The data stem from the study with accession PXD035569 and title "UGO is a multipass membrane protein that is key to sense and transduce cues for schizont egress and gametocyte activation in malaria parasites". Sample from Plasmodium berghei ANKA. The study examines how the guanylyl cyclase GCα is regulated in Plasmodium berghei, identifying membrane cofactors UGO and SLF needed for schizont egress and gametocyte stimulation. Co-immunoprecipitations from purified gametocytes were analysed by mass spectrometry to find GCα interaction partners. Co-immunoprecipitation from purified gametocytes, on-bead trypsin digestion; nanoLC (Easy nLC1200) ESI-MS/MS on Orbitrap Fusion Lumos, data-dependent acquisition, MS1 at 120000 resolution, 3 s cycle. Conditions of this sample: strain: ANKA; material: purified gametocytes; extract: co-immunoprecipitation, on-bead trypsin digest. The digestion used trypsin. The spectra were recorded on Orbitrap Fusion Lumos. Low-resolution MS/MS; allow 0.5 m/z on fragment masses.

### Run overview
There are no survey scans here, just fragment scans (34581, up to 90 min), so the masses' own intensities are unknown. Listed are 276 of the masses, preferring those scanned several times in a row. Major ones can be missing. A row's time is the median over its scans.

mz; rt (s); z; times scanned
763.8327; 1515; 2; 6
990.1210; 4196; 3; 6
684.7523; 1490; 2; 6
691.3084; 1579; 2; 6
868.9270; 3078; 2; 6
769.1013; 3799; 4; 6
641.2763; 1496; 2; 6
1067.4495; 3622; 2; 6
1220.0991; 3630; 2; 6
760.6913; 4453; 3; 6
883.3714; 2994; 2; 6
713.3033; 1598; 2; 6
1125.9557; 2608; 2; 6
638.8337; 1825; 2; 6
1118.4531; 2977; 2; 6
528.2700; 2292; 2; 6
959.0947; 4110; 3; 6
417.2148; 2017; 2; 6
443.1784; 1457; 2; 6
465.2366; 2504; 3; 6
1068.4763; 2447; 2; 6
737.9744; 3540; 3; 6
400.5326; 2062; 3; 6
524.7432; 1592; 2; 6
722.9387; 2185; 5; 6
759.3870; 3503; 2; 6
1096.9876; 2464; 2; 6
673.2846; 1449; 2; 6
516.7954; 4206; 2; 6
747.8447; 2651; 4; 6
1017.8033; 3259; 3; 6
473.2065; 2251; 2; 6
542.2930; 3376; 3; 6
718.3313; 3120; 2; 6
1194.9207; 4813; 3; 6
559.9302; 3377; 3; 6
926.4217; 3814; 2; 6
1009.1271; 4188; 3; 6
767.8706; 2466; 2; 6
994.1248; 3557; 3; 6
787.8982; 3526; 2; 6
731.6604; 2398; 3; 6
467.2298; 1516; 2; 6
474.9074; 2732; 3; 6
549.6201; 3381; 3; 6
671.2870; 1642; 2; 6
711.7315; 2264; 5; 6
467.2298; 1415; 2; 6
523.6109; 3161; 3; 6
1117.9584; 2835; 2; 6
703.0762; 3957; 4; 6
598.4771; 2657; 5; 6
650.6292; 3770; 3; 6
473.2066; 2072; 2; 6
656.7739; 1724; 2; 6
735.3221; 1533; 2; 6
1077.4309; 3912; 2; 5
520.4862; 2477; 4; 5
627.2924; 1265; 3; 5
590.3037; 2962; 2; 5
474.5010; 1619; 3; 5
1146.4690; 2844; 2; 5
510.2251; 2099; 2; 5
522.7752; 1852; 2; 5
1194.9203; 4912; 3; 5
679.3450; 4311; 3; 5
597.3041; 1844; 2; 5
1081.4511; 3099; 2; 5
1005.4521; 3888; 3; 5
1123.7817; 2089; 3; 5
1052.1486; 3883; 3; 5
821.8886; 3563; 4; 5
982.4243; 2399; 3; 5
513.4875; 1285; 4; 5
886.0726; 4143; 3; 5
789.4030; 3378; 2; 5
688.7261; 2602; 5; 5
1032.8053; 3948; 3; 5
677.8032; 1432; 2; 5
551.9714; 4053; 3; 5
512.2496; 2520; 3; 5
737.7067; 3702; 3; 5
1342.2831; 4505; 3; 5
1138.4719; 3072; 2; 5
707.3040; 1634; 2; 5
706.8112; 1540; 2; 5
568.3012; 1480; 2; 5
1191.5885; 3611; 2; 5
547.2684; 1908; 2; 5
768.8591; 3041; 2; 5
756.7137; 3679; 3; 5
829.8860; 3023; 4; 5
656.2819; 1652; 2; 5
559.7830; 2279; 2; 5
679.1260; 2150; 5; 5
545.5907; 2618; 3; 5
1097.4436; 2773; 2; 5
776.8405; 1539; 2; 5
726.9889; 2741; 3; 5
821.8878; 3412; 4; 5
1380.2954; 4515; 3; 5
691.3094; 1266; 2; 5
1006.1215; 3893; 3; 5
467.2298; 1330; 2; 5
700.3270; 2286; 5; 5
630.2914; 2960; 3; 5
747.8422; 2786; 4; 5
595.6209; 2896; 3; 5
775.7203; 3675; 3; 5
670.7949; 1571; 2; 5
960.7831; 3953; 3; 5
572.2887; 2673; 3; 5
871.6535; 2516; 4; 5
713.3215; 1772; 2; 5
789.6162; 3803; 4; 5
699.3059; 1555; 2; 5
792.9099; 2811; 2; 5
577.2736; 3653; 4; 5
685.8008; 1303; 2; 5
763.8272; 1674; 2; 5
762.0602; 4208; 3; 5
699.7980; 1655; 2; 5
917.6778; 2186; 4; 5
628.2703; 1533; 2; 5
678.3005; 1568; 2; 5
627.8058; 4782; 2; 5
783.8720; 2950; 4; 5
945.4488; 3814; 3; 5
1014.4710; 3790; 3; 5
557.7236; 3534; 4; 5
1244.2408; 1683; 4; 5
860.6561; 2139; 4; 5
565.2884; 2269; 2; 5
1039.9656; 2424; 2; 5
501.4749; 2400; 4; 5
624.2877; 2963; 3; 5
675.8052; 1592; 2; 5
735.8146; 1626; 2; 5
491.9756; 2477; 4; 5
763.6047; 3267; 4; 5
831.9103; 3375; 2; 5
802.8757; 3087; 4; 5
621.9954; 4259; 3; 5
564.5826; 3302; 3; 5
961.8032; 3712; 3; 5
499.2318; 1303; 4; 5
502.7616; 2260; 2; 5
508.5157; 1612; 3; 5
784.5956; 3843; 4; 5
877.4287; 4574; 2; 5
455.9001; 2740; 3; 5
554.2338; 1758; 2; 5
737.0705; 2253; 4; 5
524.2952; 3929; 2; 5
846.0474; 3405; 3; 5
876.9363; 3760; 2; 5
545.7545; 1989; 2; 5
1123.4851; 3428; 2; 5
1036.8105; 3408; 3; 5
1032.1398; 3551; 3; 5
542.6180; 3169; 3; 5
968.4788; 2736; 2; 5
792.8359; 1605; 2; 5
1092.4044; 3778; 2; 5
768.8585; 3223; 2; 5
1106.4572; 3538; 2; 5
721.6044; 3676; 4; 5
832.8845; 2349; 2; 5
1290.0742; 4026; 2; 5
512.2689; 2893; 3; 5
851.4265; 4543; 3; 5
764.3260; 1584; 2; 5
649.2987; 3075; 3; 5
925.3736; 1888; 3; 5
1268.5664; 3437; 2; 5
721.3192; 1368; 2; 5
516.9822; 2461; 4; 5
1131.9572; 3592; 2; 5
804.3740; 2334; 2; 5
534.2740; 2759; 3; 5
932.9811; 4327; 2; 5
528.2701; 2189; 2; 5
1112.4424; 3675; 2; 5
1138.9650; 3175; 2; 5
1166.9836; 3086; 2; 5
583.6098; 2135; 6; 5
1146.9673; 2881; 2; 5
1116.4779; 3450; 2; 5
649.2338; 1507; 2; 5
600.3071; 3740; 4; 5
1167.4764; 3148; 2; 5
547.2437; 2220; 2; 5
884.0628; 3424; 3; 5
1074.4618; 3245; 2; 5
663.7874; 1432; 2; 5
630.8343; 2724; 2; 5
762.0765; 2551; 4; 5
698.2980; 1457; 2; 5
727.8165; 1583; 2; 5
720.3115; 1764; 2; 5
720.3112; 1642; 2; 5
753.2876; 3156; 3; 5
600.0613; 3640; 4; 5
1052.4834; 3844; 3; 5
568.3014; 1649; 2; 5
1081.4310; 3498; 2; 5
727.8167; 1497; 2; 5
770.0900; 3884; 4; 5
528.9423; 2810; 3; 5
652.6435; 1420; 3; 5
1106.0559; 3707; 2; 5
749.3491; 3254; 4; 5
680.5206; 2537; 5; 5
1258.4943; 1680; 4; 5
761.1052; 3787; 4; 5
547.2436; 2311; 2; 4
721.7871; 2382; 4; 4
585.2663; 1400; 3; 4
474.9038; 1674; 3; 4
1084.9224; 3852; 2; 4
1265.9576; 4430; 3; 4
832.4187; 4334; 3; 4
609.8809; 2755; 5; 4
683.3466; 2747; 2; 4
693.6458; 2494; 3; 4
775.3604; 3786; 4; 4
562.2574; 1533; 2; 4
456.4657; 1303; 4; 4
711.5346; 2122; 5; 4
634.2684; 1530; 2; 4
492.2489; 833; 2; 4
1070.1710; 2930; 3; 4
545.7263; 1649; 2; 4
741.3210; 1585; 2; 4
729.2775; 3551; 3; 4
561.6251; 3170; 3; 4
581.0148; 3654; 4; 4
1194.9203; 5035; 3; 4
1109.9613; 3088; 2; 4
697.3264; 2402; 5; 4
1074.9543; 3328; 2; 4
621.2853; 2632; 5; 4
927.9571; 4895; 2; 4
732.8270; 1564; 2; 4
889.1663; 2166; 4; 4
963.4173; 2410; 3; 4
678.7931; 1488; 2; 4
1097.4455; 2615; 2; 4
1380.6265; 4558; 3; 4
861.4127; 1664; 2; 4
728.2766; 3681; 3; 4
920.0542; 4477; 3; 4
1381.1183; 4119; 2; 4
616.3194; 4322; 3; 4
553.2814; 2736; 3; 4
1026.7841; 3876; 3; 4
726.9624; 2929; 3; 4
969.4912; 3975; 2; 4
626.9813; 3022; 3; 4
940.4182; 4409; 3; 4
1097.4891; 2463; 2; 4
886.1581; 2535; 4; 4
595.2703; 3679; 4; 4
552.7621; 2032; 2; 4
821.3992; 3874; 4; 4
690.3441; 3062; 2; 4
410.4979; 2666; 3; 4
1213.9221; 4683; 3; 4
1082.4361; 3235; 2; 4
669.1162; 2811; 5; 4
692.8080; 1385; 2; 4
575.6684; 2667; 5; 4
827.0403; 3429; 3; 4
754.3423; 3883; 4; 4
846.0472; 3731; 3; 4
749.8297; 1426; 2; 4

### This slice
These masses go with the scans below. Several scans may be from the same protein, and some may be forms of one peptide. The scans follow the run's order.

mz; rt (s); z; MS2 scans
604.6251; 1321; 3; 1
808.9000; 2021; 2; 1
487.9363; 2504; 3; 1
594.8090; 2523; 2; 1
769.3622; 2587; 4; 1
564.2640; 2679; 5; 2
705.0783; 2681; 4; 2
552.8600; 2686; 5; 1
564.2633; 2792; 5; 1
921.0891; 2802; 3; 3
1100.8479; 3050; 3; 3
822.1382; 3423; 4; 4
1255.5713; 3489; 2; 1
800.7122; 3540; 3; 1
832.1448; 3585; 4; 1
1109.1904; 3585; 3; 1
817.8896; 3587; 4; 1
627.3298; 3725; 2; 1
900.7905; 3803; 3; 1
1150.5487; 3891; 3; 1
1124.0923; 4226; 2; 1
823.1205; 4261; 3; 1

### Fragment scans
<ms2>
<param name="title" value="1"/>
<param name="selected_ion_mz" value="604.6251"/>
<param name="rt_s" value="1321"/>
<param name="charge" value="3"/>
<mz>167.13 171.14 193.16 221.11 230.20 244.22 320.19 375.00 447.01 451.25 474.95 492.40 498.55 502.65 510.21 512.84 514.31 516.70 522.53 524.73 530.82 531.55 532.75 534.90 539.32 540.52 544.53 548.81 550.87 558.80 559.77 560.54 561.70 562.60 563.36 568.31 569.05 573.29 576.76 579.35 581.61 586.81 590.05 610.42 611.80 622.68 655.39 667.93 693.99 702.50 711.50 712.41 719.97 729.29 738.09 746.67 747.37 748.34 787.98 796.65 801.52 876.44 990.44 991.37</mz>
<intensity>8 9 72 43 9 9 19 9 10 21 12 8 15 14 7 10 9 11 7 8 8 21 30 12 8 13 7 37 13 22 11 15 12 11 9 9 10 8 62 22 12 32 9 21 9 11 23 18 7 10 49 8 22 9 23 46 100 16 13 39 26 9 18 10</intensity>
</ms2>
Interpretation: GYVASDTKNEPAKGC[Carbamidomethyl]SK
Reliability: 99%
From: Elongation factor 1-alpha (PBANKA_1133300, A0A077XDU3)
Fragment annotation: 451.25 -> y4, 579.35 -> y5, 747.37 -> y7, 876.44 -> y8, 990.44 -> y9, 610.42 -> y11(2+), 667.93 -> y12(2+), 711.50 -> y13(2+), 746.67 -> y14(2+), 796.65 -> y15(2+), 221.11 -> b2, 320.19 -> b3, 193.16 -> a2, 748.34 -> y7 isotope, 991.37 -> y9 isotope

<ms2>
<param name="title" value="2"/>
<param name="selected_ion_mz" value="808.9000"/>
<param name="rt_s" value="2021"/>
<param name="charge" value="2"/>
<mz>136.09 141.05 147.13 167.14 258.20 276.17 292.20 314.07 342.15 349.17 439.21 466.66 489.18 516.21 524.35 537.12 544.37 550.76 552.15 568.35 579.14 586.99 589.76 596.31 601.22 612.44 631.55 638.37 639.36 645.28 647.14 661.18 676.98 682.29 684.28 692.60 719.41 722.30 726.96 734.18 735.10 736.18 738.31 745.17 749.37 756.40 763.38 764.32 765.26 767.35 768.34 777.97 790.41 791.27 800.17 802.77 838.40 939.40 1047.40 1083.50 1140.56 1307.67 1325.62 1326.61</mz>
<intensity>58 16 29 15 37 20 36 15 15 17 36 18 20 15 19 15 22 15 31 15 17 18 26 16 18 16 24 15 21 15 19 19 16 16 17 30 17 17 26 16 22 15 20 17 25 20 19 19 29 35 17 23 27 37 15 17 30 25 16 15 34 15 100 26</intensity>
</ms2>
Interpretation: YKGGAGGSTAGASLYEK
Reliability: 99%
From: Fructose-bisphosphate aldolase 2 (ALDO2, P49577)
Fragment annotation: 147.13 -> y1, 276.17 -> y2, 439.21 -> y3, 552.15 -> y4, 639.36 -> y5, 767.35 -> y7, 838.40 -> y8, 939.40 -> y9, 1083.50 -> y11, 1140.56 -> y12, 1325.62 -> y15, 292.20 -> b2, 349.17 -> b3, 749.37 -> y7-H2O, 516.21 -> b6-H2O, 1047.40 -> b13-H2O, 800.17 -> parent-H2O(2+), 768.34 -> y7 isotope, 1326.61 -> y15 isotope

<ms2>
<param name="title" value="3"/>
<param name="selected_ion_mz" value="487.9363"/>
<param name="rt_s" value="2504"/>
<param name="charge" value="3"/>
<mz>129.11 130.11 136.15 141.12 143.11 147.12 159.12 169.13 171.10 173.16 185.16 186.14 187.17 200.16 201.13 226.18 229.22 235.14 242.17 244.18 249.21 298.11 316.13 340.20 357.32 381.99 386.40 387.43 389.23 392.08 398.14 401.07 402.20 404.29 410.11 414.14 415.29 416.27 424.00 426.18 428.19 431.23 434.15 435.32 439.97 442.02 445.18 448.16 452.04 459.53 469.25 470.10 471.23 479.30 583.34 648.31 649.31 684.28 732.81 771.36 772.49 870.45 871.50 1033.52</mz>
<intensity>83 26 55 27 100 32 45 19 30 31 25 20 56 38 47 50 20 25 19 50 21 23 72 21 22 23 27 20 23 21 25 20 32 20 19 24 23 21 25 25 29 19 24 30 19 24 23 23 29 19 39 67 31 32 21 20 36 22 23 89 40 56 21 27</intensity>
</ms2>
Interpretation: ISDLYVSTNPKPK
Reliability: 99%
From: Rab GDP dissociation inhibitor (PBANKA_1456200, A0A509AST9)
Fragment annotation: 147.12 -> y1, 244.18 -> y2, 469.25 -> y4, 235.14 -> y4(2+), 583.34 -> y5, 684.28 -> y6, 771.36 -> y7, 386.40 -> y7(2+), 870.45 -> y8, 1033.52 -> y9, 201.13 -> b2, 316.13 -> b3, 129.11 -> y1-H2O, 226.18 -> y2-H2O, 298.11 -> b3-H2O, 431.23 -> b8-H2O(2+), 649.31 -> b12-H2O(2+), 173.16 -> a2, 136.15 -> Y immonium, 772.49 -> y7 isotope, 871.50 -> y8 isotope

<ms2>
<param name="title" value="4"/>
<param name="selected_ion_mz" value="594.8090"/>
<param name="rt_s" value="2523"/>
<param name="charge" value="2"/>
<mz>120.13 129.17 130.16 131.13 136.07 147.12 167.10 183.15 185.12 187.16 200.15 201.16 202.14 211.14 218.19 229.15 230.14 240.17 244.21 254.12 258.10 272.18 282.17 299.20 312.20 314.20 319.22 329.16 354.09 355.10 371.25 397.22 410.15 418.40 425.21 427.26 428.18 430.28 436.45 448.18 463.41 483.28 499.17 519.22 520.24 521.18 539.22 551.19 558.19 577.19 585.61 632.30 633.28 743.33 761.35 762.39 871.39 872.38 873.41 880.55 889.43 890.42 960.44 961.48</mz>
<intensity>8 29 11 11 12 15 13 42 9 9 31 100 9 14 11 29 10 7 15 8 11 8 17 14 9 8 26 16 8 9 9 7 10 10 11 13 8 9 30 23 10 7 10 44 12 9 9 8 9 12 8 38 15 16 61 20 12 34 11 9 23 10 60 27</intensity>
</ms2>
Interpretation: EVAQELAETAK
Reliability: 99%
From: Fructose-bisphosphate aldolase 2 (ALDO2, P49577)
Fragment annotation: 147.12 -> y1, 218.19 -> y2, 319.22 -> y3, 448.18 -> y4, 519.22 -> y5, 632.30 -> y6, 761.35 -> y7, 889.43 -> y8, 960.44 -> y9, 229.15 -> b2, 428.18 -> b4, 200.15 -> y2-H2O, 743.33 -> y7-H2O, 871.39 -> y8-H2O, 872.38 -> y8-NH3, 211.14 -> b2-H2O, 282.17 -> b3-H2O, 410.15 -> b4-H2O, 539.22 -> b5-H2O, 201.16 -> a2, 272.18 -> a3, 520.24 -> y5 isotope, 633.28 -> y6 isotope, 762.39 -> y7 isotope, 873.41 -> y8-NH3 isotope, 890.42 -> y8 isotope, 961.48 -> y9 isotope

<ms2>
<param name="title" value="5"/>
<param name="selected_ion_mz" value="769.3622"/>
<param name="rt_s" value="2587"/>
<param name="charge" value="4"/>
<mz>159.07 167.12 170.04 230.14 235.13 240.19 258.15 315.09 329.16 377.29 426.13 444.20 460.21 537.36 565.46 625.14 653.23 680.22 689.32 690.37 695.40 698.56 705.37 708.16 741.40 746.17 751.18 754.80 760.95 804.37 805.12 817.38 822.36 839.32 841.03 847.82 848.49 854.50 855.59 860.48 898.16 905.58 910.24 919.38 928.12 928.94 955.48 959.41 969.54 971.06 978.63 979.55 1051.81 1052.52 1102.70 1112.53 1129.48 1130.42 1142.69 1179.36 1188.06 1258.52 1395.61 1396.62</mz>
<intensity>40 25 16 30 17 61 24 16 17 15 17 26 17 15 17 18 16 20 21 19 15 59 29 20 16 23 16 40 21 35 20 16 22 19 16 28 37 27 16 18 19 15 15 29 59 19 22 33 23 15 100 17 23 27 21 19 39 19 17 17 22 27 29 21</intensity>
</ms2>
Interpretation: EKWQQGNTFTC[Carbamidomethyl]SVLHEGLHNH[Carbamidomethyl]HTEK
Reliability: 30%
Close rivals: EKWQQGNTFTC[Carbamidomethyl]SVLHEGLHNHH[Carbamidomethyl]TEK (30%); EKWQQGNTFTC[Carbamidomethyl]SVLHEGLHNHHTE[Carbamidomethyl]K (10%)
Positional isomers that this scan does not fully resolve.
Fragment annotation, taking the likeliest candidate: 377.29 -> y3, 708.16 -> y5, 822.36 -> y6, 959.41 -> y7, 1129.48 -> y9, 1258.52 -> y10, 1395.61 -> y11, 698.56 -> y11(2+), 754.80 -> y12(2+), 804.37 -> y13(2+), 847.82 -> y14(2+), 928.12 -> y15(2+), 978.63 -> y16(2+), 1102.70 -> y18(2+), 1188.06 -> y20(2+), 258.15 -> b2, 444.20 -> b3, 1112.53 -> y9-NH3, 969.54 -> y16-H2O(2+), 240.19 -> b2-H2O, 426.13 -> b3-H2O, 955.48 -> b8-NH3, 230.14 -> a2, 159.07 -> W immonium, 1130.42 -> y9 isotope, 1396.62 -> y11 isotope

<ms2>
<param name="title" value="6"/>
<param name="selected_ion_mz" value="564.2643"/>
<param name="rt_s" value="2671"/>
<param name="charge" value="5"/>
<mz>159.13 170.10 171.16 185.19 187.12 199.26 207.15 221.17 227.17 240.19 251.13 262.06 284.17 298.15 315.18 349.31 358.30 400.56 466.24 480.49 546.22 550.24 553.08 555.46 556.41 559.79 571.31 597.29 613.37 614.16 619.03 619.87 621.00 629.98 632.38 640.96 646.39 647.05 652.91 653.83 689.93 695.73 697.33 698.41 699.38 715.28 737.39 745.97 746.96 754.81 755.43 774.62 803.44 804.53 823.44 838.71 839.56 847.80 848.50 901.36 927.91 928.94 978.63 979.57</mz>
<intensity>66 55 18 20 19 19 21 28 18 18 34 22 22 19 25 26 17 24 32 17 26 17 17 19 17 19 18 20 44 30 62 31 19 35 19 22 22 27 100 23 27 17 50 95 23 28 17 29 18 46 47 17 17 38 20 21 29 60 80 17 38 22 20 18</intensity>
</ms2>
Interpretation: WQQGNTFTC[Carbamidomethyl]SVLHEGLHNHH[Carbamidomethyl]TEK
Reliability: 35%
Close rivals: WQQGNTFTC[Carbamidomethyl]SVLHEGLHNHHTE[Carbamidomethyl]K (15%); WQQGNTFTC[Carbamidomethyl]SVLHEGLH[Carbamidomethyl]NHHTEK (10%); WQQGNTFTC[Carbamidomethyl]SVLHEGLHNH[Carbamidomethyl]HTEK (10%)
Positional isomers that this scan does not fully resolve.
Fragment annotation, taking the likeliest candidate: 571.31 -> y4, 480.49 -> y7(2+), 629.98 -> y10(2+), 698.41 -> y11(2+), 466.24 -> y11(3+), 754.81 -> y12(2+), 804.53 -> y13(2+), 847.80 -> y14(2+), 927.91 -> y15(2+), 619.03 -> y15(3+), 978.63 -> y16(2+), 652.91 -> y16(3+), 315.18 -> b2, 715.28 -> b6, 298.15 -> b2-NH3, 597.29 -> b5-NH3, 697.33 -> b6-H2O, 646.39 -> b11-H2O(2+), 159.13 -> W immonium

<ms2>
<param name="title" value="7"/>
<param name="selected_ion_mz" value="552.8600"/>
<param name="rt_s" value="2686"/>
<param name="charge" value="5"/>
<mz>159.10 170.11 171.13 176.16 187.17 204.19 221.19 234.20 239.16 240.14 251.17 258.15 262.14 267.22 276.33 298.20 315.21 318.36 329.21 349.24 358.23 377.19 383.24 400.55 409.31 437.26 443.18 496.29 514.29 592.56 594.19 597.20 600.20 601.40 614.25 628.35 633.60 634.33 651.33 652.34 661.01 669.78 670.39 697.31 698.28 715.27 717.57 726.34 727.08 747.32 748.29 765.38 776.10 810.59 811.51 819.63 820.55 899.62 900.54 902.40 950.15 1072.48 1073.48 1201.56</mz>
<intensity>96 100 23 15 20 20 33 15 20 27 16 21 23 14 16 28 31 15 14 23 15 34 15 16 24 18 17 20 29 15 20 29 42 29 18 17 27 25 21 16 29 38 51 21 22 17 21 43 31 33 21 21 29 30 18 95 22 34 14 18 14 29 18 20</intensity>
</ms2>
Interpretation: WQQGNTFTC[Carbamidomethyl]SVLHEGLHNHHTEK
Reliability: 99%
Fragment annotation: 276.33 -> y2, 377.19 -> y3, 514.29 -> y4, 651.33 -> y5, 765.38 -> y6, 383.24 -> y6(2+), 902.40 -> y7, 1072.48 -> y9, 1201.56 -> y10, 669.78 -> y11(2+), 726.34 -> y12(2+), 776.10 -> y13(2+), 819.63 -> y14(2+), 899.62 -> y15(2+), 600.20 -> y15(3+), 950.15 -> y16(2+), 315.21 -> b2, 443.18 -> b3, 614.25 -> b5, 715.27 -> b6, 496.29 -> y4-H2O, 634.33 -> y5-NH3, 298.20 -> b2-NH3, 597.20 -> b5-NH3, 697.31 -> b6-H2O, 698.28 -> b6-NH3 or b18-H2O(3+), 159.10 -> W immonium, 1073.48 -> y9 isotope

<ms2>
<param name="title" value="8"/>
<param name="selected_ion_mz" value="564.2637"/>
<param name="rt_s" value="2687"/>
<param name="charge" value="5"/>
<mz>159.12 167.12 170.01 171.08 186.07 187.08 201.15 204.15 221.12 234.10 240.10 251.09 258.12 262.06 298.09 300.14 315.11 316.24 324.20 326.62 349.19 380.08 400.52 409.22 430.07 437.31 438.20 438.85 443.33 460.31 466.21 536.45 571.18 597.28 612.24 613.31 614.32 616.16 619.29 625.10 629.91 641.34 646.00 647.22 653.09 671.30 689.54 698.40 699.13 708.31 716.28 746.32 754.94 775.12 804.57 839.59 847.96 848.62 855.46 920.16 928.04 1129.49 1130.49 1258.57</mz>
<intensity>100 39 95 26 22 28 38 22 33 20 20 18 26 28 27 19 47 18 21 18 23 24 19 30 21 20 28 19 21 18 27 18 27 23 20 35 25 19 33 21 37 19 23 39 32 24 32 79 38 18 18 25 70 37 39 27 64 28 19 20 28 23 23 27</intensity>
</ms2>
Interpretation: unidentified

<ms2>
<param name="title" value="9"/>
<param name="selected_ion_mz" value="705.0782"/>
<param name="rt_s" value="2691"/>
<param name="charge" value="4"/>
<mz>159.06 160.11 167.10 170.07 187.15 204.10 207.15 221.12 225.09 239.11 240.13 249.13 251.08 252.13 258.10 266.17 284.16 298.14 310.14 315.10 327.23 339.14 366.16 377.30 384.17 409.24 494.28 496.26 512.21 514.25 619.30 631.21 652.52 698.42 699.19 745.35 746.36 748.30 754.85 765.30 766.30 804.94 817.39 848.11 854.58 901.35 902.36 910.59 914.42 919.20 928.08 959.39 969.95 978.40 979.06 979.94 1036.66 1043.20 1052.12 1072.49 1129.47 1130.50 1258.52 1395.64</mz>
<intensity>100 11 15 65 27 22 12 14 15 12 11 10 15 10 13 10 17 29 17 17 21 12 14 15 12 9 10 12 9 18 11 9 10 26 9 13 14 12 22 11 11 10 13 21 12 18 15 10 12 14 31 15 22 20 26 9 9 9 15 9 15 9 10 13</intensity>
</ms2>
Against scan 7, this peptide measures about 57.02 Da heavier. Recurring here: scan 7's b2, y3, y4 and y6. Moved by the same mass, divided by the ion's charge: that scan's y7 to 959.39, y9 to 1129.47, y10 to 1258.52, y11(2+) to 698.42, y12(2+) to 754.85.
Interpretation: WQQGNTFTC[Carbamidomethyl]SVLHEGLH[Carbamidomethyl]NHHTEK
Reliability: 55%
Close rivals: WQQGNTFTC[Carbamidomethyl]SVLHE[Carbamidomethyl]GLHNHHTEK (15%)
Positional isomers that this scan does not fully resolve.
Fragment annotation, taking the likeliest candidate: 377.30 -> y3, 514.25 -> y4, 765.30 -> y6, 959.39 -> y7, 1072.49 -> y8, 1129.47 -> y9, 1258.52 -> y10, 1395.64 -> y11, 698.42 -> y11(2+), 754.85 -> y12(2+), 848.11 -> y14(2+), 928.08 -> y15(2+), 978.40 -> y16(2+), 1052.12 -> y17(2+), 315.10 -> b2, 496.26 -> y4-H2O, 748.30 -> y6-NH3, 298.14 -> b2-NH3, 258.10 -> y2-H2O or y4(2+), 159.06 -> W immonium, 1130.50 -> y9 isotope

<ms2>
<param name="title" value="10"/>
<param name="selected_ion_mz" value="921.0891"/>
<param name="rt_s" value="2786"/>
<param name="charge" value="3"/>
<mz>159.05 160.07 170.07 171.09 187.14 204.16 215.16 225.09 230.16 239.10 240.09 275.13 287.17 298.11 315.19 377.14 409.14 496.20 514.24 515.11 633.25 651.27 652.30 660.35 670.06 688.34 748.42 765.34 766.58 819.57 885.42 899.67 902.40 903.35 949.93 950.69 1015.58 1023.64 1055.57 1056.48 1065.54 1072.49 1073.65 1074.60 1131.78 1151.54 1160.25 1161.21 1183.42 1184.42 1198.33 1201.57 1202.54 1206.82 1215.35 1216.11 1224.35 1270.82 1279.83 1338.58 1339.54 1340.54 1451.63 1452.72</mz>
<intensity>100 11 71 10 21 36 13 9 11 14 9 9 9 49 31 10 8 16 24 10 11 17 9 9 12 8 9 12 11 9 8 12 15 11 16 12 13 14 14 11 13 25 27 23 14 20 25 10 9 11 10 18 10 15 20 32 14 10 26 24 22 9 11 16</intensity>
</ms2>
Relative to scan 7, the neutral mass is about 0.98 Da heavier. Recurring here: scan 7's y6, y7, y9, y10, y11(2+), y14(2+), y15(2+) and y16(2+).
Interpretation: WQQGN[Deamidated]TFTC[Carbamidomethyl]SVLHEGLHNHHTEK
Reliability: 80%
Close rivals: WQQ[Deamidated]GNTFTC[Carbamidomethyl]SVLHEGLHNHHTEK (10%)
Positional isomers that this scan does not fully resolve.
Fragment annotation, taking the likeliest candidate: 377.14 -> y3, 514.24 -> y4, 651.27 -> y5, 765.34 -> y6, 902.40 -> y7, 1015.58 -> y8, 1072.49 -> y9, 1201.57 -> y10, 1338.58 -> y11, 670.06 -> y11(2+), 1451.63 -> y12, 819.57 -> y14(2+), 899.67 -> y15(2+), 949.93 -> y16(2+), 1023.64 -> y17(2+), 1131.78 -> y19(2+), 1160.25 -> y20(2+), 1224.35 -> y21(2+), 315.19 -> b2, 496.20 -> y4-H2O, 633.25 -> y5-H2O, 885.42 -> y7-NH3, 298.11 -> b2-NH3, 287.17 -> a2, 159.05 -> W immonium, 515.11 -> y4 isotope, 652.30 -> y5 isotope, 1202.54 -> y10 isotope, 1339.54 -> y11 isotope

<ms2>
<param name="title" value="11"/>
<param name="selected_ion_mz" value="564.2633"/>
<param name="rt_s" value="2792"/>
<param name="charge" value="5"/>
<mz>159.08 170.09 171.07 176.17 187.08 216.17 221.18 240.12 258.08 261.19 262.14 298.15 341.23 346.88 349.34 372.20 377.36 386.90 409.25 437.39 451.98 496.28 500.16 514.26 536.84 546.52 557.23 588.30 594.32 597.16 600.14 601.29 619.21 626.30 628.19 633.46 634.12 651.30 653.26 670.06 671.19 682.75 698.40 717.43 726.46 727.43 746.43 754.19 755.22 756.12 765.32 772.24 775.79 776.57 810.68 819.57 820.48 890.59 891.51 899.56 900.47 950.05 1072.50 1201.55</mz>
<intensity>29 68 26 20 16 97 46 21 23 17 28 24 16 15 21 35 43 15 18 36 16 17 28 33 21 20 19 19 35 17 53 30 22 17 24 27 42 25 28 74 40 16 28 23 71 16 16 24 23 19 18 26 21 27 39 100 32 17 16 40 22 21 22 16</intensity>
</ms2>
Against scan 7, this peptide measures about 57.02 Da heavier. Recurring here: scan 7's y9, y10, y11(2+), y12(2+), y13(2+), y14(2+), y15(2+) and y15(3+). Moved by the same mass: scan 7's b2 to 372.20, b3 to 500.16, b6 to 772.24.
Interpretation: [Carbamidomethyl]-WQQGNTFTC[Carbamidomethyl]SVLHEGLHNHHTEK
Reliability: 75%
Fragment annotation: 377.36 -> y3, 514.26 -> y4, 651.30 -> y5, 765.32 -> y6, 451.98 -> y7(2+), 1072.50 -> y9, 536.84 -> y9(2+), 1201.55 -> y10, 670.06 -> y11(2+), 726.46 -> y12(2+), 775.79 -> y13(2+), 819.57 -> y14(2+), 899.56 -> y15(2+), 600.14 -> y15(3+), 372.20 -> b2, 500.16 -> b3, 557.23 -> b4, 772.24 -> b6, 496.28 -> y4-H2O, 653.26 -> b5-H2O, 216.17 -> a1, 258.08 -> y2-H2O or y4(2+), 159.08 -> W immonium

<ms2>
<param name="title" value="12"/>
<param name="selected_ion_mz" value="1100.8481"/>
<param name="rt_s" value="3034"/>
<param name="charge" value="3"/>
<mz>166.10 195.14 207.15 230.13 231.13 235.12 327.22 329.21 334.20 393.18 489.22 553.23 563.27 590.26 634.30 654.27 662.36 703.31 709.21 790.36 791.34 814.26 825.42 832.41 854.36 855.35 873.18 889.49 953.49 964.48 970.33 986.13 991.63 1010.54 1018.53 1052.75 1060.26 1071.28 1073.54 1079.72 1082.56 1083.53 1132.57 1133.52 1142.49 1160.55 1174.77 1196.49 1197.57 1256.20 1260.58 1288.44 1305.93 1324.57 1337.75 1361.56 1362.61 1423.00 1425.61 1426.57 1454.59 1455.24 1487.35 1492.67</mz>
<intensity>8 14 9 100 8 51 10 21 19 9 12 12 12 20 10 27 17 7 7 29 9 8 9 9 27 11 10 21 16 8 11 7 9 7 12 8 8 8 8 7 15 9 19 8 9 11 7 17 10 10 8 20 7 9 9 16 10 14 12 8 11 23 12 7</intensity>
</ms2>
Interpretation: TQVPHVYTM[Oxidation]SPTKEEMTQNEVSITC[Carbamidomethyl]M[Oxidation]VK
Reliability: 99%
Fragment annotation: 393.18 -> y3, 553.23 -> y4, 654.27 -> y5, 854.36 -> y7, 953.49 -> y8, 1082.56 -> y9, 1196.49 -> y10, 1324.57 -> y11, 1425.61 -> y12, 1071.28 -> y18(2+), 991.63 -> y25(3+), 230.13 -> b2, 329.21 -> b3, 563.27 -> b5, 662.36 -> b6, 825.42 -> b7, 1073.54 -> b9, 1160.55 -> b10, 873.18 -> b15(2+), 1174.77 -> b20(2+), 1454.59 -> b25(2+), 970.33 -> b25(3+), 1142.49 -> b10-H2O, 634.30 -> a6, 1132.57 -> a10, 855.35 -> y7 isotope, 1083.53 -> y9 isotope, 1197.57 -> y10 isotope, 1426.57 -> y12 isotope

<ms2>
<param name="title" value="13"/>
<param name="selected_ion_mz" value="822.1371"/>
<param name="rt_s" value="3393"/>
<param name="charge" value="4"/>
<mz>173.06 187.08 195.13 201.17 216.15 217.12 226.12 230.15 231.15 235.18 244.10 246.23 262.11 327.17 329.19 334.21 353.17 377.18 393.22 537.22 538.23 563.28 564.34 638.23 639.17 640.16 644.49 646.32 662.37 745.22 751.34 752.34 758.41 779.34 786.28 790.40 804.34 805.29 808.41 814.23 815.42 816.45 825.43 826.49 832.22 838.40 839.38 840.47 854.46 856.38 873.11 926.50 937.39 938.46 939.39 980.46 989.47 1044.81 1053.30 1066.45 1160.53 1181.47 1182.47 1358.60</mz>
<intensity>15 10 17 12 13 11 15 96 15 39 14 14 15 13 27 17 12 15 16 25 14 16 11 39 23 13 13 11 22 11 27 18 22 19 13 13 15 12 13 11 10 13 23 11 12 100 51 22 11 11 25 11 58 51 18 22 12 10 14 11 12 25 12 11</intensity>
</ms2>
Interpretation: TQVPHVYTM[Oxidation]SPTKEEMTQNEVSITC[Carbamidomethyl]MVK via the M+1 peak
Reliability: 50%
Close rivals: TQVPHVYTM[Oxidation]SPTKEEMTQN[Deamidated]EVSITC[Carbamidomethyl]MVK (30%)
A deamidated peptide is hard to tell from a heavier isotope of the unmodified one.
Fragment annotation, taking the likeliest candidate: 246.23 -> y2, 377.18 -> y3, 537.22 -> y4, 638.23 -> y5, 751.34 -> y6, 838.40 -> y7, 937.39 -> y8, 1066.45 -> y9, 230.15 -> b2, 329.19 -> b3, 563.28 -> b5, 662.37 -> b6, 825.43 -> b7, 926.50 -> b8, 1160.53 -> b10, 1358.60 -> b12, 873.11 -> b15(2+), 1053.30 -> b18(2+), 808.41 -> b14(2+) or b7-NH3, 826.49 -> b7 isotope, 839.38 -> y7 isotope

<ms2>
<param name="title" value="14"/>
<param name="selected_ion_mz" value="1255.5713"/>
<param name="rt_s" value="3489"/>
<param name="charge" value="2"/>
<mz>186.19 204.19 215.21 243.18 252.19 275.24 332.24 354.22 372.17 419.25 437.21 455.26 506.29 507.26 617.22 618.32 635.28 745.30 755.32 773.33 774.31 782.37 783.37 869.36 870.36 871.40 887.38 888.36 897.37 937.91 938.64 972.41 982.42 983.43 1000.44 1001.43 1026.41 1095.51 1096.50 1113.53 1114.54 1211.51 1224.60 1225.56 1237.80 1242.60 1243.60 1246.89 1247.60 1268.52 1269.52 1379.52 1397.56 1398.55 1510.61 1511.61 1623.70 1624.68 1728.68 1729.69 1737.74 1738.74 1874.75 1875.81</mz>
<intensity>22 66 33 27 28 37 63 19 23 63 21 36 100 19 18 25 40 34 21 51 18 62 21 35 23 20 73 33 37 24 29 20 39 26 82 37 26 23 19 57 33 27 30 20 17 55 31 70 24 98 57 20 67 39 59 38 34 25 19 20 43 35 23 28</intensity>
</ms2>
Interpretation: EIETYHNLLEGGQEDFESSGAGK
Reliability: 99%
From: Keratin, type I cytoskeletal 9 (KRT9, P35527, Homo sapiens) (or a close relative), a common contaminant
Fragment annotation: 204.19 -> y2, 275.24 -> y3, 332.24 -> y4, 419.25 -> y5, 506.29 -> y6, 635.28 -> y7, 782.37 -> y8, 897.37 -> y9, 1026.41 -> y10, 1211.51 -> y12, 1268.52 -> y13, 1397.56 -> y14, 1510.61 -> y15, 1623.70 -> y16, 1737.74 -> y17, 1874.75 -> y18, 937.91 -> y18(2+), 243.18 -> b2, 372.17 -> b3, 773.33 -> b6, 887.38 -> b7, 1000.44 -> b8, 1113.53 -> b9, 1242.60 -> b10, 1728.68 -> b15, 938.64 -> b16(2+), 186.19 -> y2-H2O, 617.22 -> y7-H2O, 1379.52 -> y14-H2O, 354.22 -> b3-H2O, 455.26 -> b4-H2O, 755.32 -> b6-H2O, 982.42 -> b8-H2O, 1095.51 -> b9-H2O, 1224.60 -> b10-H2O, 215.21 -> a2, 745.30 -> a6, 972.41 -> a8, 618.32 -> b5-H2O or y7-NH3, 869.36 -> b7-H2O or y17(2+), 1246.89 -> parent-H2O(2+), 507.26 -> y6 isotope, 774.31 -> b6 isotope, 783.37 -> y8 isotope, 888.36 -> b7 isotope, 1001.43 -> b8 isotope, 1114.54 -> b9 isotope, 1243.60 -> b10 isotope, 1269.52 -> y13 isotope, 1398.55 -> y14 isotope, 1511.61 -> y15 isotope, 1624.68 -> y16 isotope, 1729.69 -> b15 isotope, 1738.74 -> y17 isotope

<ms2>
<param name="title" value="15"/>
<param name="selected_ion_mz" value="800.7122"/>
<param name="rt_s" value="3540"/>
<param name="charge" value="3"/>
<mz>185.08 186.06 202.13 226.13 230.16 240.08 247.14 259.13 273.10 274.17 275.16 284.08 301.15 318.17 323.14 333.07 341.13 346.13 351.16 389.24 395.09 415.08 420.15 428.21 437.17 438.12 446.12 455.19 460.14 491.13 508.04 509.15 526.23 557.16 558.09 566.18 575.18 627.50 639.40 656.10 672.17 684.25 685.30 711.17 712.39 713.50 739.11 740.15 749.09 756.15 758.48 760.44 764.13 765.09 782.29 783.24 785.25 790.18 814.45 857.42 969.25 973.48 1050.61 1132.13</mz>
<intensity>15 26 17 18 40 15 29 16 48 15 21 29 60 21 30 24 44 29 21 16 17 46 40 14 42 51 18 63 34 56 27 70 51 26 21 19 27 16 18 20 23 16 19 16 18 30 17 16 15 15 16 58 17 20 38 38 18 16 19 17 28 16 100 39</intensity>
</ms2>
Interpretation: HYYSNTDGLIFVVDSNDRER
Reliability: 95%
From: ADP-ribosylation factor (PBANKA_0505100, A0A509AG23)
Fragment annotation: 460.14 -> y3, 575.18 -> y4, 760.44 -> y13(2+), 969.25 -> y17(2+), 1050.61 -> y18(2+), 1132.13 -> y19(2+), 301.15 -> b2, 333.07 -> b5(2+), 526.23 -> b9(2+), 656.10 -> b11(2+), 557.16 -> y4-H2O, 672.17 -> y5-NH3, 273.10 -> a2, 446.12 -> b3-H2O or y7(2+)

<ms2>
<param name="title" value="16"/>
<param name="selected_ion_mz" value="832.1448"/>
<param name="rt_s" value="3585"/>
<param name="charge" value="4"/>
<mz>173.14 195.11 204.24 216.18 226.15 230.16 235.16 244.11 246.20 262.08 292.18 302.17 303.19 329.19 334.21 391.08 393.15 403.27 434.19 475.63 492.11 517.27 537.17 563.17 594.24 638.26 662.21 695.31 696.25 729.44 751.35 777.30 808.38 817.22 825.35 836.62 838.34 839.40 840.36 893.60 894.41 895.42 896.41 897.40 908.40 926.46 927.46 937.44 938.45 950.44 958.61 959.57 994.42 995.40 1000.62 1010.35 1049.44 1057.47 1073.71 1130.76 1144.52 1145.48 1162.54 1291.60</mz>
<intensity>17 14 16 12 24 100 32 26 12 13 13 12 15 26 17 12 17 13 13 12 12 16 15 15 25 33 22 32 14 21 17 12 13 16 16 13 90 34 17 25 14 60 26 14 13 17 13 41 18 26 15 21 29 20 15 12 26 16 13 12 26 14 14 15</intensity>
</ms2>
Interpretation: TQVPHVYTMSPTKE[Carbamidomethyl]EMTQNEVSITC[Carbamidomethyl]MVK
Reliability: 25%
Close rivals: TQVPHVYTMSPTKEE[Carbamidomethyl]MTQNEVSITC[Carbamidomethyl]MVK (20%); TQVPHVYTMSPTK[Carbamidomethyl]EEMTQNEVSITC[Carbamidomethyl]MVK (20%)
Positional isomers that this scan does not fully resolve.
Fragment annotation, taking the likeliest candidate: 246.20 -> y2, 537.17 -> y4, 638.26 -> y5, 751.35 -> y6, 838.34 -> y7, 937.44 -> y8, 230.16 -> b2, 329.19 -> b3, 563.17 -> b5, 825.35 -> b7, 926.46 -> b8, 1057.47 -> b9, 1144.52 -> b10, 893.60 -> b15(2+), 1073.71 -> b18(2+), 1130.76 -> b19(2+), 1049.44 -> y9-NH3, 1162.54 -> y10-H2O, 1291.60 -> y11-NH3, 808.38 -> b7-NH3, 908.40 -> b8-H2O, 1000.62 -> b17-H2O(2+), 662.21 -> y16(3+) or b6, 839.40 -> y7 isotope, 938.45 -> y8 isotope, 1145.48 -> b10 isotope

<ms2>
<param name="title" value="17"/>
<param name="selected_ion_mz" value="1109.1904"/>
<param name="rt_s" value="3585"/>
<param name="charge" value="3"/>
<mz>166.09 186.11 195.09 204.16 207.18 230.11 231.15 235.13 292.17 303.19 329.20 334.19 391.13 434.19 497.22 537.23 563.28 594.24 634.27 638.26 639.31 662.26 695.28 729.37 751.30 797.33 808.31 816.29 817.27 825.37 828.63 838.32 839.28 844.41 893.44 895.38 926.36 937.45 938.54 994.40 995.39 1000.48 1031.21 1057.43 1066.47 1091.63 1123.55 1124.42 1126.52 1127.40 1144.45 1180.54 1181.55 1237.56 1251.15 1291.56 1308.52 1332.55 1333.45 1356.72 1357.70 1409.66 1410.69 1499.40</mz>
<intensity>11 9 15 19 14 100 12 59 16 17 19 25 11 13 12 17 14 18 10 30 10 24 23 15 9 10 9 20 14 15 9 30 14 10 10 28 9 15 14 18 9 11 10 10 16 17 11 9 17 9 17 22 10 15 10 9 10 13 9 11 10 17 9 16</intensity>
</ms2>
Interpretation: TQVPHVYTMSPTKE[Carbamidomethyl]EMTQNEVSITC[Carbamidomethyl]MVK
Reliability: 30%
Close rivals: TQVPHVYTMSPTK[Carbamidomethyl]EEMTQNEVSITC[Carbamidomethyl]MVK (30%); TQVPHVYTMSPTKEE[Carbamidomethyl]MTQNEVSITC[Carbamidomethyl]MVK (15%)
Positional isomers that this scan does not fully resolve.
Fragment annotation, taking the likeliest candidate: 537.23 -> y4, 638.26 -> y5, 751.30 -> y6, 838.32 -> y7, 937.45 -> y8, 1066.47 -> y9, 1180.54 -> y10, 1308.52 -> y11, 1409.66 -> y12, 1091.63 -> y18(2+), 1251.15 -> y21(2+), 1332.55 -> y22(2+), 1499.40 -> y25(2+), 230.11 -> b2, 329.20 -> b3, 563.28 -> b5, 825.37 -> b7, 926.36 -> b8, 1057.43 -> b9, 1144.45 -> b10, 893.44 -> b15(2+), 1291.56 -> y11-NH3, 662.26 -> b6 or y16(3+), 797.33 -> b20(3+) or a7, 639.31 -> y5 isotope, 839.28 -> y7 isotope, 1181.55 -> y10 isotope, 1410.69 -> y12 isotope

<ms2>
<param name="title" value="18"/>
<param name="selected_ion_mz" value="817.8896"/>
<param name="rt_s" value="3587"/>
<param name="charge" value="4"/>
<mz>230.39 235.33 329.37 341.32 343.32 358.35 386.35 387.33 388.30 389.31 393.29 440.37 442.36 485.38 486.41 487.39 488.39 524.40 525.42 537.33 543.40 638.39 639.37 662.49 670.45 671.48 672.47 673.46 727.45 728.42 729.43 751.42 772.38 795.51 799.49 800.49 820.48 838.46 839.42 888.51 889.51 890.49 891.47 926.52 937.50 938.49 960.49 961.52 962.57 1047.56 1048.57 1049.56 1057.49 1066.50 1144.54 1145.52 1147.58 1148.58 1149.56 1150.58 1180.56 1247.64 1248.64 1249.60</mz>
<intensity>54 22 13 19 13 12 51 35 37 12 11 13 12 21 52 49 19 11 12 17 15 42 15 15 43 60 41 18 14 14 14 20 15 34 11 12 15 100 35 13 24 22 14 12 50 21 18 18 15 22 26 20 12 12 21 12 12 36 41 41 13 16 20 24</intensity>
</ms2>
Interpretation: TQVPHVYTMSPTKEEMTQNEVSITC[Carbamidomethyl]MVK
Reliability: 99%
Fragment annotation: 537.33 -> y4, 638.39 -> y5, 751.42 -> y6, 838.46 -> y7, 937.50 -> y8, 1066.50 -> y9, 1180.56 -> y10, 662.49 -> b6, 926.52 -> b8, 1057.49 -> b9, 1144.54 -> b10, 800.49 -> b14(2+), 820.48 -> y7-H2O, 1048.57 -> y9-H2O, 639.37 -> y5 isotope, 839.42 -> y7 isotope, 938.49 -> y8 isotope, 1145.52 -> b10 isotope

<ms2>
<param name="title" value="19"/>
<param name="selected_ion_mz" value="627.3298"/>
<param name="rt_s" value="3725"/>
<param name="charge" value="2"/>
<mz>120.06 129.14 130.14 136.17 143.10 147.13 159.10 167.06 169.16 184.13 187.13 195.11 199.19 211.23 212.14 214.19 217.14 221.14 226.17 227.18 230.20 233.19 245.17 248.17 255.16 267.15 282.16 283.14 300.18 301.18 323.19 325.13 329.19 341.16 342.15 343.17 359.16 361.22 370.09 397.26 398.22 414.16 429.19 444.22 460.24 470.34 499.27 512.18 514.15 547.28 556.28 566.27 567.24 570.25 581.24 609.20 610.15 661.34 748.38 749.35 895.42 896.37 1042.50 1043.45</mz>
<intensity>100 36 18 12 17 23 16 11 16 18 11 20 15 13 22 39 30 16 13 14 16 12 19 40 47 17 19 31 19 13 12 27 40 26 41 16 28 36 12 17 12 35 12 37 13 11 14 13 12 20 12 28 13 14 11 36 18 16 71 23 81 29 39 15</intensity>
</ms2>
Interpretation: NPFFSNSVLTK
Reliability: 99%
From: Nucleosome assembly protein, putative (PBANKA_0602700, A0A509ALS0)
Fragment annotation: 147.13 -> y1, 248.17 -> y2, 361.22 -> y3, 460.24 -> y4, 547.28 -> y5, 661.34 -> y6, 748.38 -> y7, 895.42 -> y8, 1042.50 -> y9, 570.25 -> y10(2+), 212.14 -> b2, 359.16 -> b3, 129.14 -> y1-H2O, 195.11 -> b2-NH3, 341.16 -> b3-H2O, 342.15 -> b3-NH3, 184.13 -> a2, 120.06 -> F immonium, 749.35 -> y7 isotope, 896.37 -> y8 isotope, 1043.45 -> y9 isotope

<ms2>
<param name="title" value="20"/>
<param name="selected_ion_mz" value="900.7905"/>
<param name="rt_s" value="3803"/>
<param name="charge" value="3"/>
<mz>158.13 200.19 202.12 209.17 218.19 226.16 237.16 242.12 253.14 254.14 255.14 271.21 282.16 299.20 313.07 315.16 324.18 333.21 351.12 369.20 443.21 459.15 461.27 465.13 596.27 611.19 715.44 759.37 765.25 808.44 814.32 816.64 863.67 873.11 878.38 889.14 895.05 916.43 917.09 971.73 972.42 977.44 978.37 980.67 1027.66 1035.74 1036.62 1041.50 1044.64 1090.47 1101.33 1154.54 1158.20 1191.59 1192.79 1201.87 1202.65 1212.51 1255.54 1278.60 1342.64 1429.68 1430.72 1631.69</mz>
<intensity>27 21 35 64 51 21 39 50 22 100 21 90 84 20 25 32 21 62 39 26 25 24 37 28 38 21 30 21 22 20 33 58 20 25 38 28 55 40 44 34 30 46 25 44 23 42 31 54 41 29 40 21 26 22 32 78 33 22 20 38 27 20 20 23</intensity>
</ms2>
Interpretation: [Carbamidomethyl]-QISNLQQSISDAEQRGENALKDAK
Reliability: 35%
From: Keratin, type II cytoskeletal 1 (KRT1, P04264, Homo sapiens) (or a close relative), a common contaminant, if the peptide is right
Fragment annotation: 218.19 -> y2, 333.21 -> y3, 461.27 -> y4, 759.37 -> y7, 1429.68 -> y13, 715.44 -> y13(2+), 1631.69 -> y15, 816.64 -> y15(2+), 873.11 -> y16(2+), 916.43 -> y17(2+), 980.67 -> y18(2+), 1044.64 -> y19(2+), 1101.33 -> y20(2+), 1158.20 -> y21(2+), 1201.87 -> y22(2+), 299.20 -> b2, 1342.64 -> b12, 878.38 -> b15(2+), 971.73 -> b17(2+), 200.19 -> y2-H2O, 443.21 -> y4-H2O, 1212.51 -> y11-NH3, 282.16 -> b2-NH3, 369.20 -> b3-NH3, 158.13 -> a1, 271.21 -> a2, 895.05 -> parent-H2O(3+), 1430.72 -> y13 isotope

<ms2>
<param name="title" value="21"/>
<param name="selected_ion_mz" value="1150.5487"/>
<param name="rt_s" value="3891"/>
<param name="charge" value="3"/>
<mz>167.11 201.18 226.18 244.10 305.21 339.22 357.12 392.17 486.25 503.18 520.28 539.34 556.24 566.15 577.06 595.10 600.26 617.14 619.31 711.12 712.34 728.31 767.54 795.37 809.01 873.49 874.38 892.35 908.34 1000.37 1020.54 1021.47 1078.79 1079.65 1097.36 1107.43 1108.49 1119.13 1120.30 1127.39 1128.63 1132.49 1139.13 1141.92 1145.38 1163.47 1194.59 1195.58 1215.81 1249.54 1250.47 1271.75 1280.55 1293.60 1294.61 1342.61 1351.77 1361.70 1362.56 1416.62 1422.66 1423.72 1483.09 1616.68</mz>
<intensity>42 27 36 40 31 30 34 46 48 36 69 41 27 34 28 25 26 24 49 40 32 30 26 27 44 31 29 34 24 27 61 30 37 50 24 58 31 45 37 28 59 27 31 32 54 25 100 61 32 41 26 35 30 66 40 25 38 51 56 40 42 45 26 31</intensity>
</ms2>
Interpretation: KDIENQYETQITQIEH[Carbamidomethyl]EVSSSGQEVQSSAK
Reliability: 75%
Close rivals: KDIENQYETQITQIEHE[Carbamidomethyl]VSSSGQEVQSSAK (10%); KDIENQYETQITQIE[Carbamidomethyl]HEVSSSGQEVQSSAK (5%)
Positional isomers that this scan does not fully resolve.
From: Keratin, type I cytoskeletal 9 (KRT9, P35527, Homo sapiens) (or a close relative), a common contaminant
Fragment annotation, taking the likeliest candidate: 305.21 -> y3, 392.17 -> y4, 520.28 -> y5, 619.31 -> y6, 1107.43 -> y11, 1194.59 -> y12, 1293.60 -> y13, 1422.66 -> y14, 809.01 -> y15(2+), 873.49 -> y16(2+), 1280.55 -> y23(2+), 1361.70 -> y24(2+), 1483.09 -> y26(2+), 244.10 -> b2, 357.12 -> b3, 486.25 -> b4, 600.26 -> b5, 728.31 -> b6, 1249.54 -> b10, 1362.56 -> b11, 1128.63 -> b18(2+), 1351.77 -> b23(2+), 201.18 -> y2-NH3, 339.22 -> b3-H2O, 1342.61 -> b23-H2O(2+), 908.34 -> y24(3+) or b15-H2O(2+), 1020.54 -> y10 or b8, 1163.47 -> b19-H2O(2+) or b19-NH3(2+), 1215.81 -> y22(2+) or b20(2+), 1616.68 -> y15 or b28(2+), 1108.49 -> y11 isotope, 1195.58 -> y12 isotope, 1250.47 -> b10 isotope, 1294.61 -> y13 isotope, 1423.72 -> y14 isotope

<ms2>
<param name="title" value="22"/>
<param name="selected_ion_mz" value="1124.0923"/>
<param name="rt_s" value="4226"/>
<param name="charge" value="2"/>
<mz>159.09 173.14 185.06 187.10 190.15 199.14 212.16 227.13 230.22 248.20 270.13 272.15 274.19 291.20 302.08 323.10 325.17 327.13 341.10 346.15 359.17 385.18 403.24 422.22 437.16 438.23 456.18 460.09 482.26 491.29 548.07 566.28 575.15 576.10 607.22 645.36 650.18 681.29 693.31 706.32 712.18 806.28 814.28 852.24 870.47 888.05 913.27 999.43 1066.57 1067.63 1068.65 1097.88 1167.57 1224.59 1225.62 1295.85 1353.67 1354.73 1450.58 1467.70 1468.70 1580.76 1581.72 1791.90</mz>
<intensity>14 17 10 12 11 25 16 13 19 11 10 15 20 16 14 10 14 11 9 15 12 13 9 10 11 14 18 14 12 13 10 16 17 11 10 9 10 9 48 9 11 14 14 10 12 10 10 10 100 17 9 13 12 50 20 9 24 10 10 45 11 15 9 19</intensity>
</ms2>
Interpretation: LINDPNLNEGTPYLPNPIPR
Reliability: 99%
From: Serine/threonine-protein phosphatase PGAM5, mitochondrial (PBANKA_0715500, A0A509AI93)
Fragment annotation: 272.15 -> y2, 385.18 -> y3, 482.26 -> y4, 693.31 -> y6, 806.28 -> y7, 1066.57 -> y9, 1167.57 -> y10, 1224.59 -> y11, 1353.67 -> y12, 1467.70 -> y13, 1580.76 -> y14, 1791.90 -> y16, 227.13 -> b2, 341.10 -> b3, 456.18 -> b4, 323.10 -> b3-H2O, 438.23 -> b4-H2O, 650.18 -> b6-NH3, 199.14 -> a2, 1225.62 -> y11 isotope, 1354.73 -> y12 isotope, 1468.70 -> y13 isotope, 1581.72 -> y14 isotope

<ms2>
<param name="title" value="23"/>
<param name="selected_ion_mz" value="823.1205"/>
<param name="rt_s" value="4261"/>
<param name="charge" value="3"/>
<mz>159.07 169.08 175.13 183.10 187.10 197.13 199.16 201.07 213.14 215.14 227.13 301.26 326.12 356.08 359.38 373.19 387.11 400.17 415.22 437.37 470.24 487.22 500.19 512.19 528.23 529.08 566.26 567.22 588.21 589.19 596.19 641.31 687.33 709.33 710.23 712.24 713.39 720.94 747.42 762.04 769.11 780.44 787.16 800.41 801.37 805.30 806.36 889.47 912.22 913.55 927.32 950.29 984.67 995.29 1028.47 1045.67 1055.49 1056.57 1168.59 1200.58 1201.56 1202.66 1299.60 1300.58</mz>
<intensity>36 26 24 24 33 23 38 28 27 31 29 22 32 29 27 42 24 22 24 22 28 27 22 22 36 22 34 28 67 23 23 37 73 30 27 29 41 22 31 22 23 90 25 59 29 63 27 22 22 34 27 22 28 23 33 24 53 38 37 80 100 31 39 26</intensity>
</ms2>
Interpretation: LTEAIGKDVQIVGDDLLVTNPTR
Reliability: 99%
From: Enolase (ENO, A0A509AQ68)
Fragment annotation: 175.13 -> y1, 373.19 -> y3, 487.22 -> y4, 588.21 -> y5, 687.33 -> y6, 800.41 -> y7, 913.55 -> y8, 1028.47 -> y9, 1200.58 -> y11, 1299.60 -> y12, 215.14 -> b2, 415.22 -> b4, 528.23 -> b5, 713.39 -> b7, 927.32 -> b9, 1055.49 -> b10, 1168.59 -> b11, 356.08 -> y3-NH3, 470.24 -> y4-NH3, 762.04 -> y14-H2O(2+), 197.13 -> b2-H2O, 326.12 -> b3-H2O, 187.10 -> a2, 589.19 -> y5 isotope, 801.37 -> y7 isotope, 1056.57 -> b10 isotope, 1300.58 -> y12 isotope

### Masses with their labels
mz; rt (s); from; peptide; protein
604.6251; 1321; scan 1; GYVASDTKNEPAKGC[Carbamidomethyl]SK; Elongation factor 1-alpha (A0A077XDU3)
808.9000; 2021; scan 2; YKGGAGGSTAGASLYEK; ALDO2
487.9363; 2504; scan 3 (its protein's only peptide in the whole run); ISDLYVSTNPKPK; Rab GDP dissociation inhibitor (A0A509AST9) (rests on one peptide)
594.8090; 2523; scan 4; EVAQELAETAK; ALDO2
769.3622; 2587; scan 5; EKWQQGNTFTC[Carbamidomethyl]SVLHEGLHNH[Carbamidomethyl]HTEK (only a guess); -
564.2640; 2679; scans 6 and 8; WQQGNTFTC[Carbamidomethyl]SVLHEGLHNHH[Carbamidomethyl]TEK (only a guess); -
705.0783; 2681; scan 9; WQQGNTFTC[Carbamidomethyl]SVLHEGLH[Carbamidomethyl]NHHTEK (uncertain); -
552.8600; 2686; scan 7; WQQGNTFTC[Carbamidomethyl]SVLHEGLHNHHTEK; -
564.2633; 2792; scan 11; [Carbamidomethyl]-WQQGNTFTC[Carbamidomethyl]SVLHEGLHNHHTEK (uncertain); -
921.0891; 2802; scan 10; WQQGN[Deamidated]TFTC[Carbamidomethyl]SVLHEGLHNHHTEK (site uncertain); -
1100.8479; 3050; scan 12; TQVPHVYTM[Oxidation]SPTKEEMTQNEVSITC[Carbamidomethyl]M[Oxidation]VK; -
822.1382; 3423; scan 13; TQVPHVYTM[Oxidation]SPTKEEMTQNEVSITC[Carbamidomethyl]MVK via the M+1 peak (uncertain); -
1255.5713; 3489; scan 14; EIETYHNLLEGGQEDFESSGAGK; KRT9 of Homo sapiens (or a close relative), a contaminant
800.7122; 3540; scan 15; HYYSNTDGLIFVVDSNDRER; ADP-ribosylation factor (A0A509AG23)
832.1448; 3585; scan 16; TQVPHVYTMSPTKE[Carbamidomethyl]EMTQNEVSITC[Carbamidomethyl]MVK (only a guess); -
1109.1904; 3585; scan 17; TQVPHVYTMSPTKE[Carbamidomethyl]EMTQNEVSITC[Carbamidomethyl]MVK (only a guess); -
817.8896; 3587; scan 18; TQVPHVYTMSPTKEEMTQNEVSITC[Carbamidomethyl]MVK; -
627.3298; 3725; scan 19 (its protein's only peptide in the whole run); NPFFSNSVLTK; Nucleosome assembly protein, putative (A0A509ALS0) (rests on one peptide)
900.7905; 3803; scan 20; [Carbamidomethyl]-QISNLQQSISDAEQRGENALKDAK (only a guess); KRT1 of Homo sapiens (or a close relative), a contaminant, if the peptide is right
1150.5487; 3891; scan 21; KDIENQYETQITQIEH[Carbamidomethyl]EVSSSGQEVQSSAK (site uncertain); KRT9 of Homo sapiens (or a close relative), a contaminant
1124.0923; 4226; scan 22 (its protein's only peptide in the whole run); LINDPNLNEGTPYLPNPIPR; Serine/threonine-protein phosphatase PGAM5, mitochondrial (A0A509AI93) (rests on one peptide)
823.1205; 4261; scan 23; LTEAIGKDVQIVGDDLLVTNPTR; ENO

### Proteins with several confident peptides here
- Scans 2 and 4: 2 peptides of Fructose-bisphosphate aldolase 2 (ALDO2, P49577). These scans cover residues 17-27 and 349-365 of its 369 residues.
- Scans 14 and 21: 2 peptides of Keratin, type I cytoskeletal 9 (KRT9, P35527, Homo sapiens), a common contaminant. These scans cover residues 339-368 and 450-472 of its 623 residues.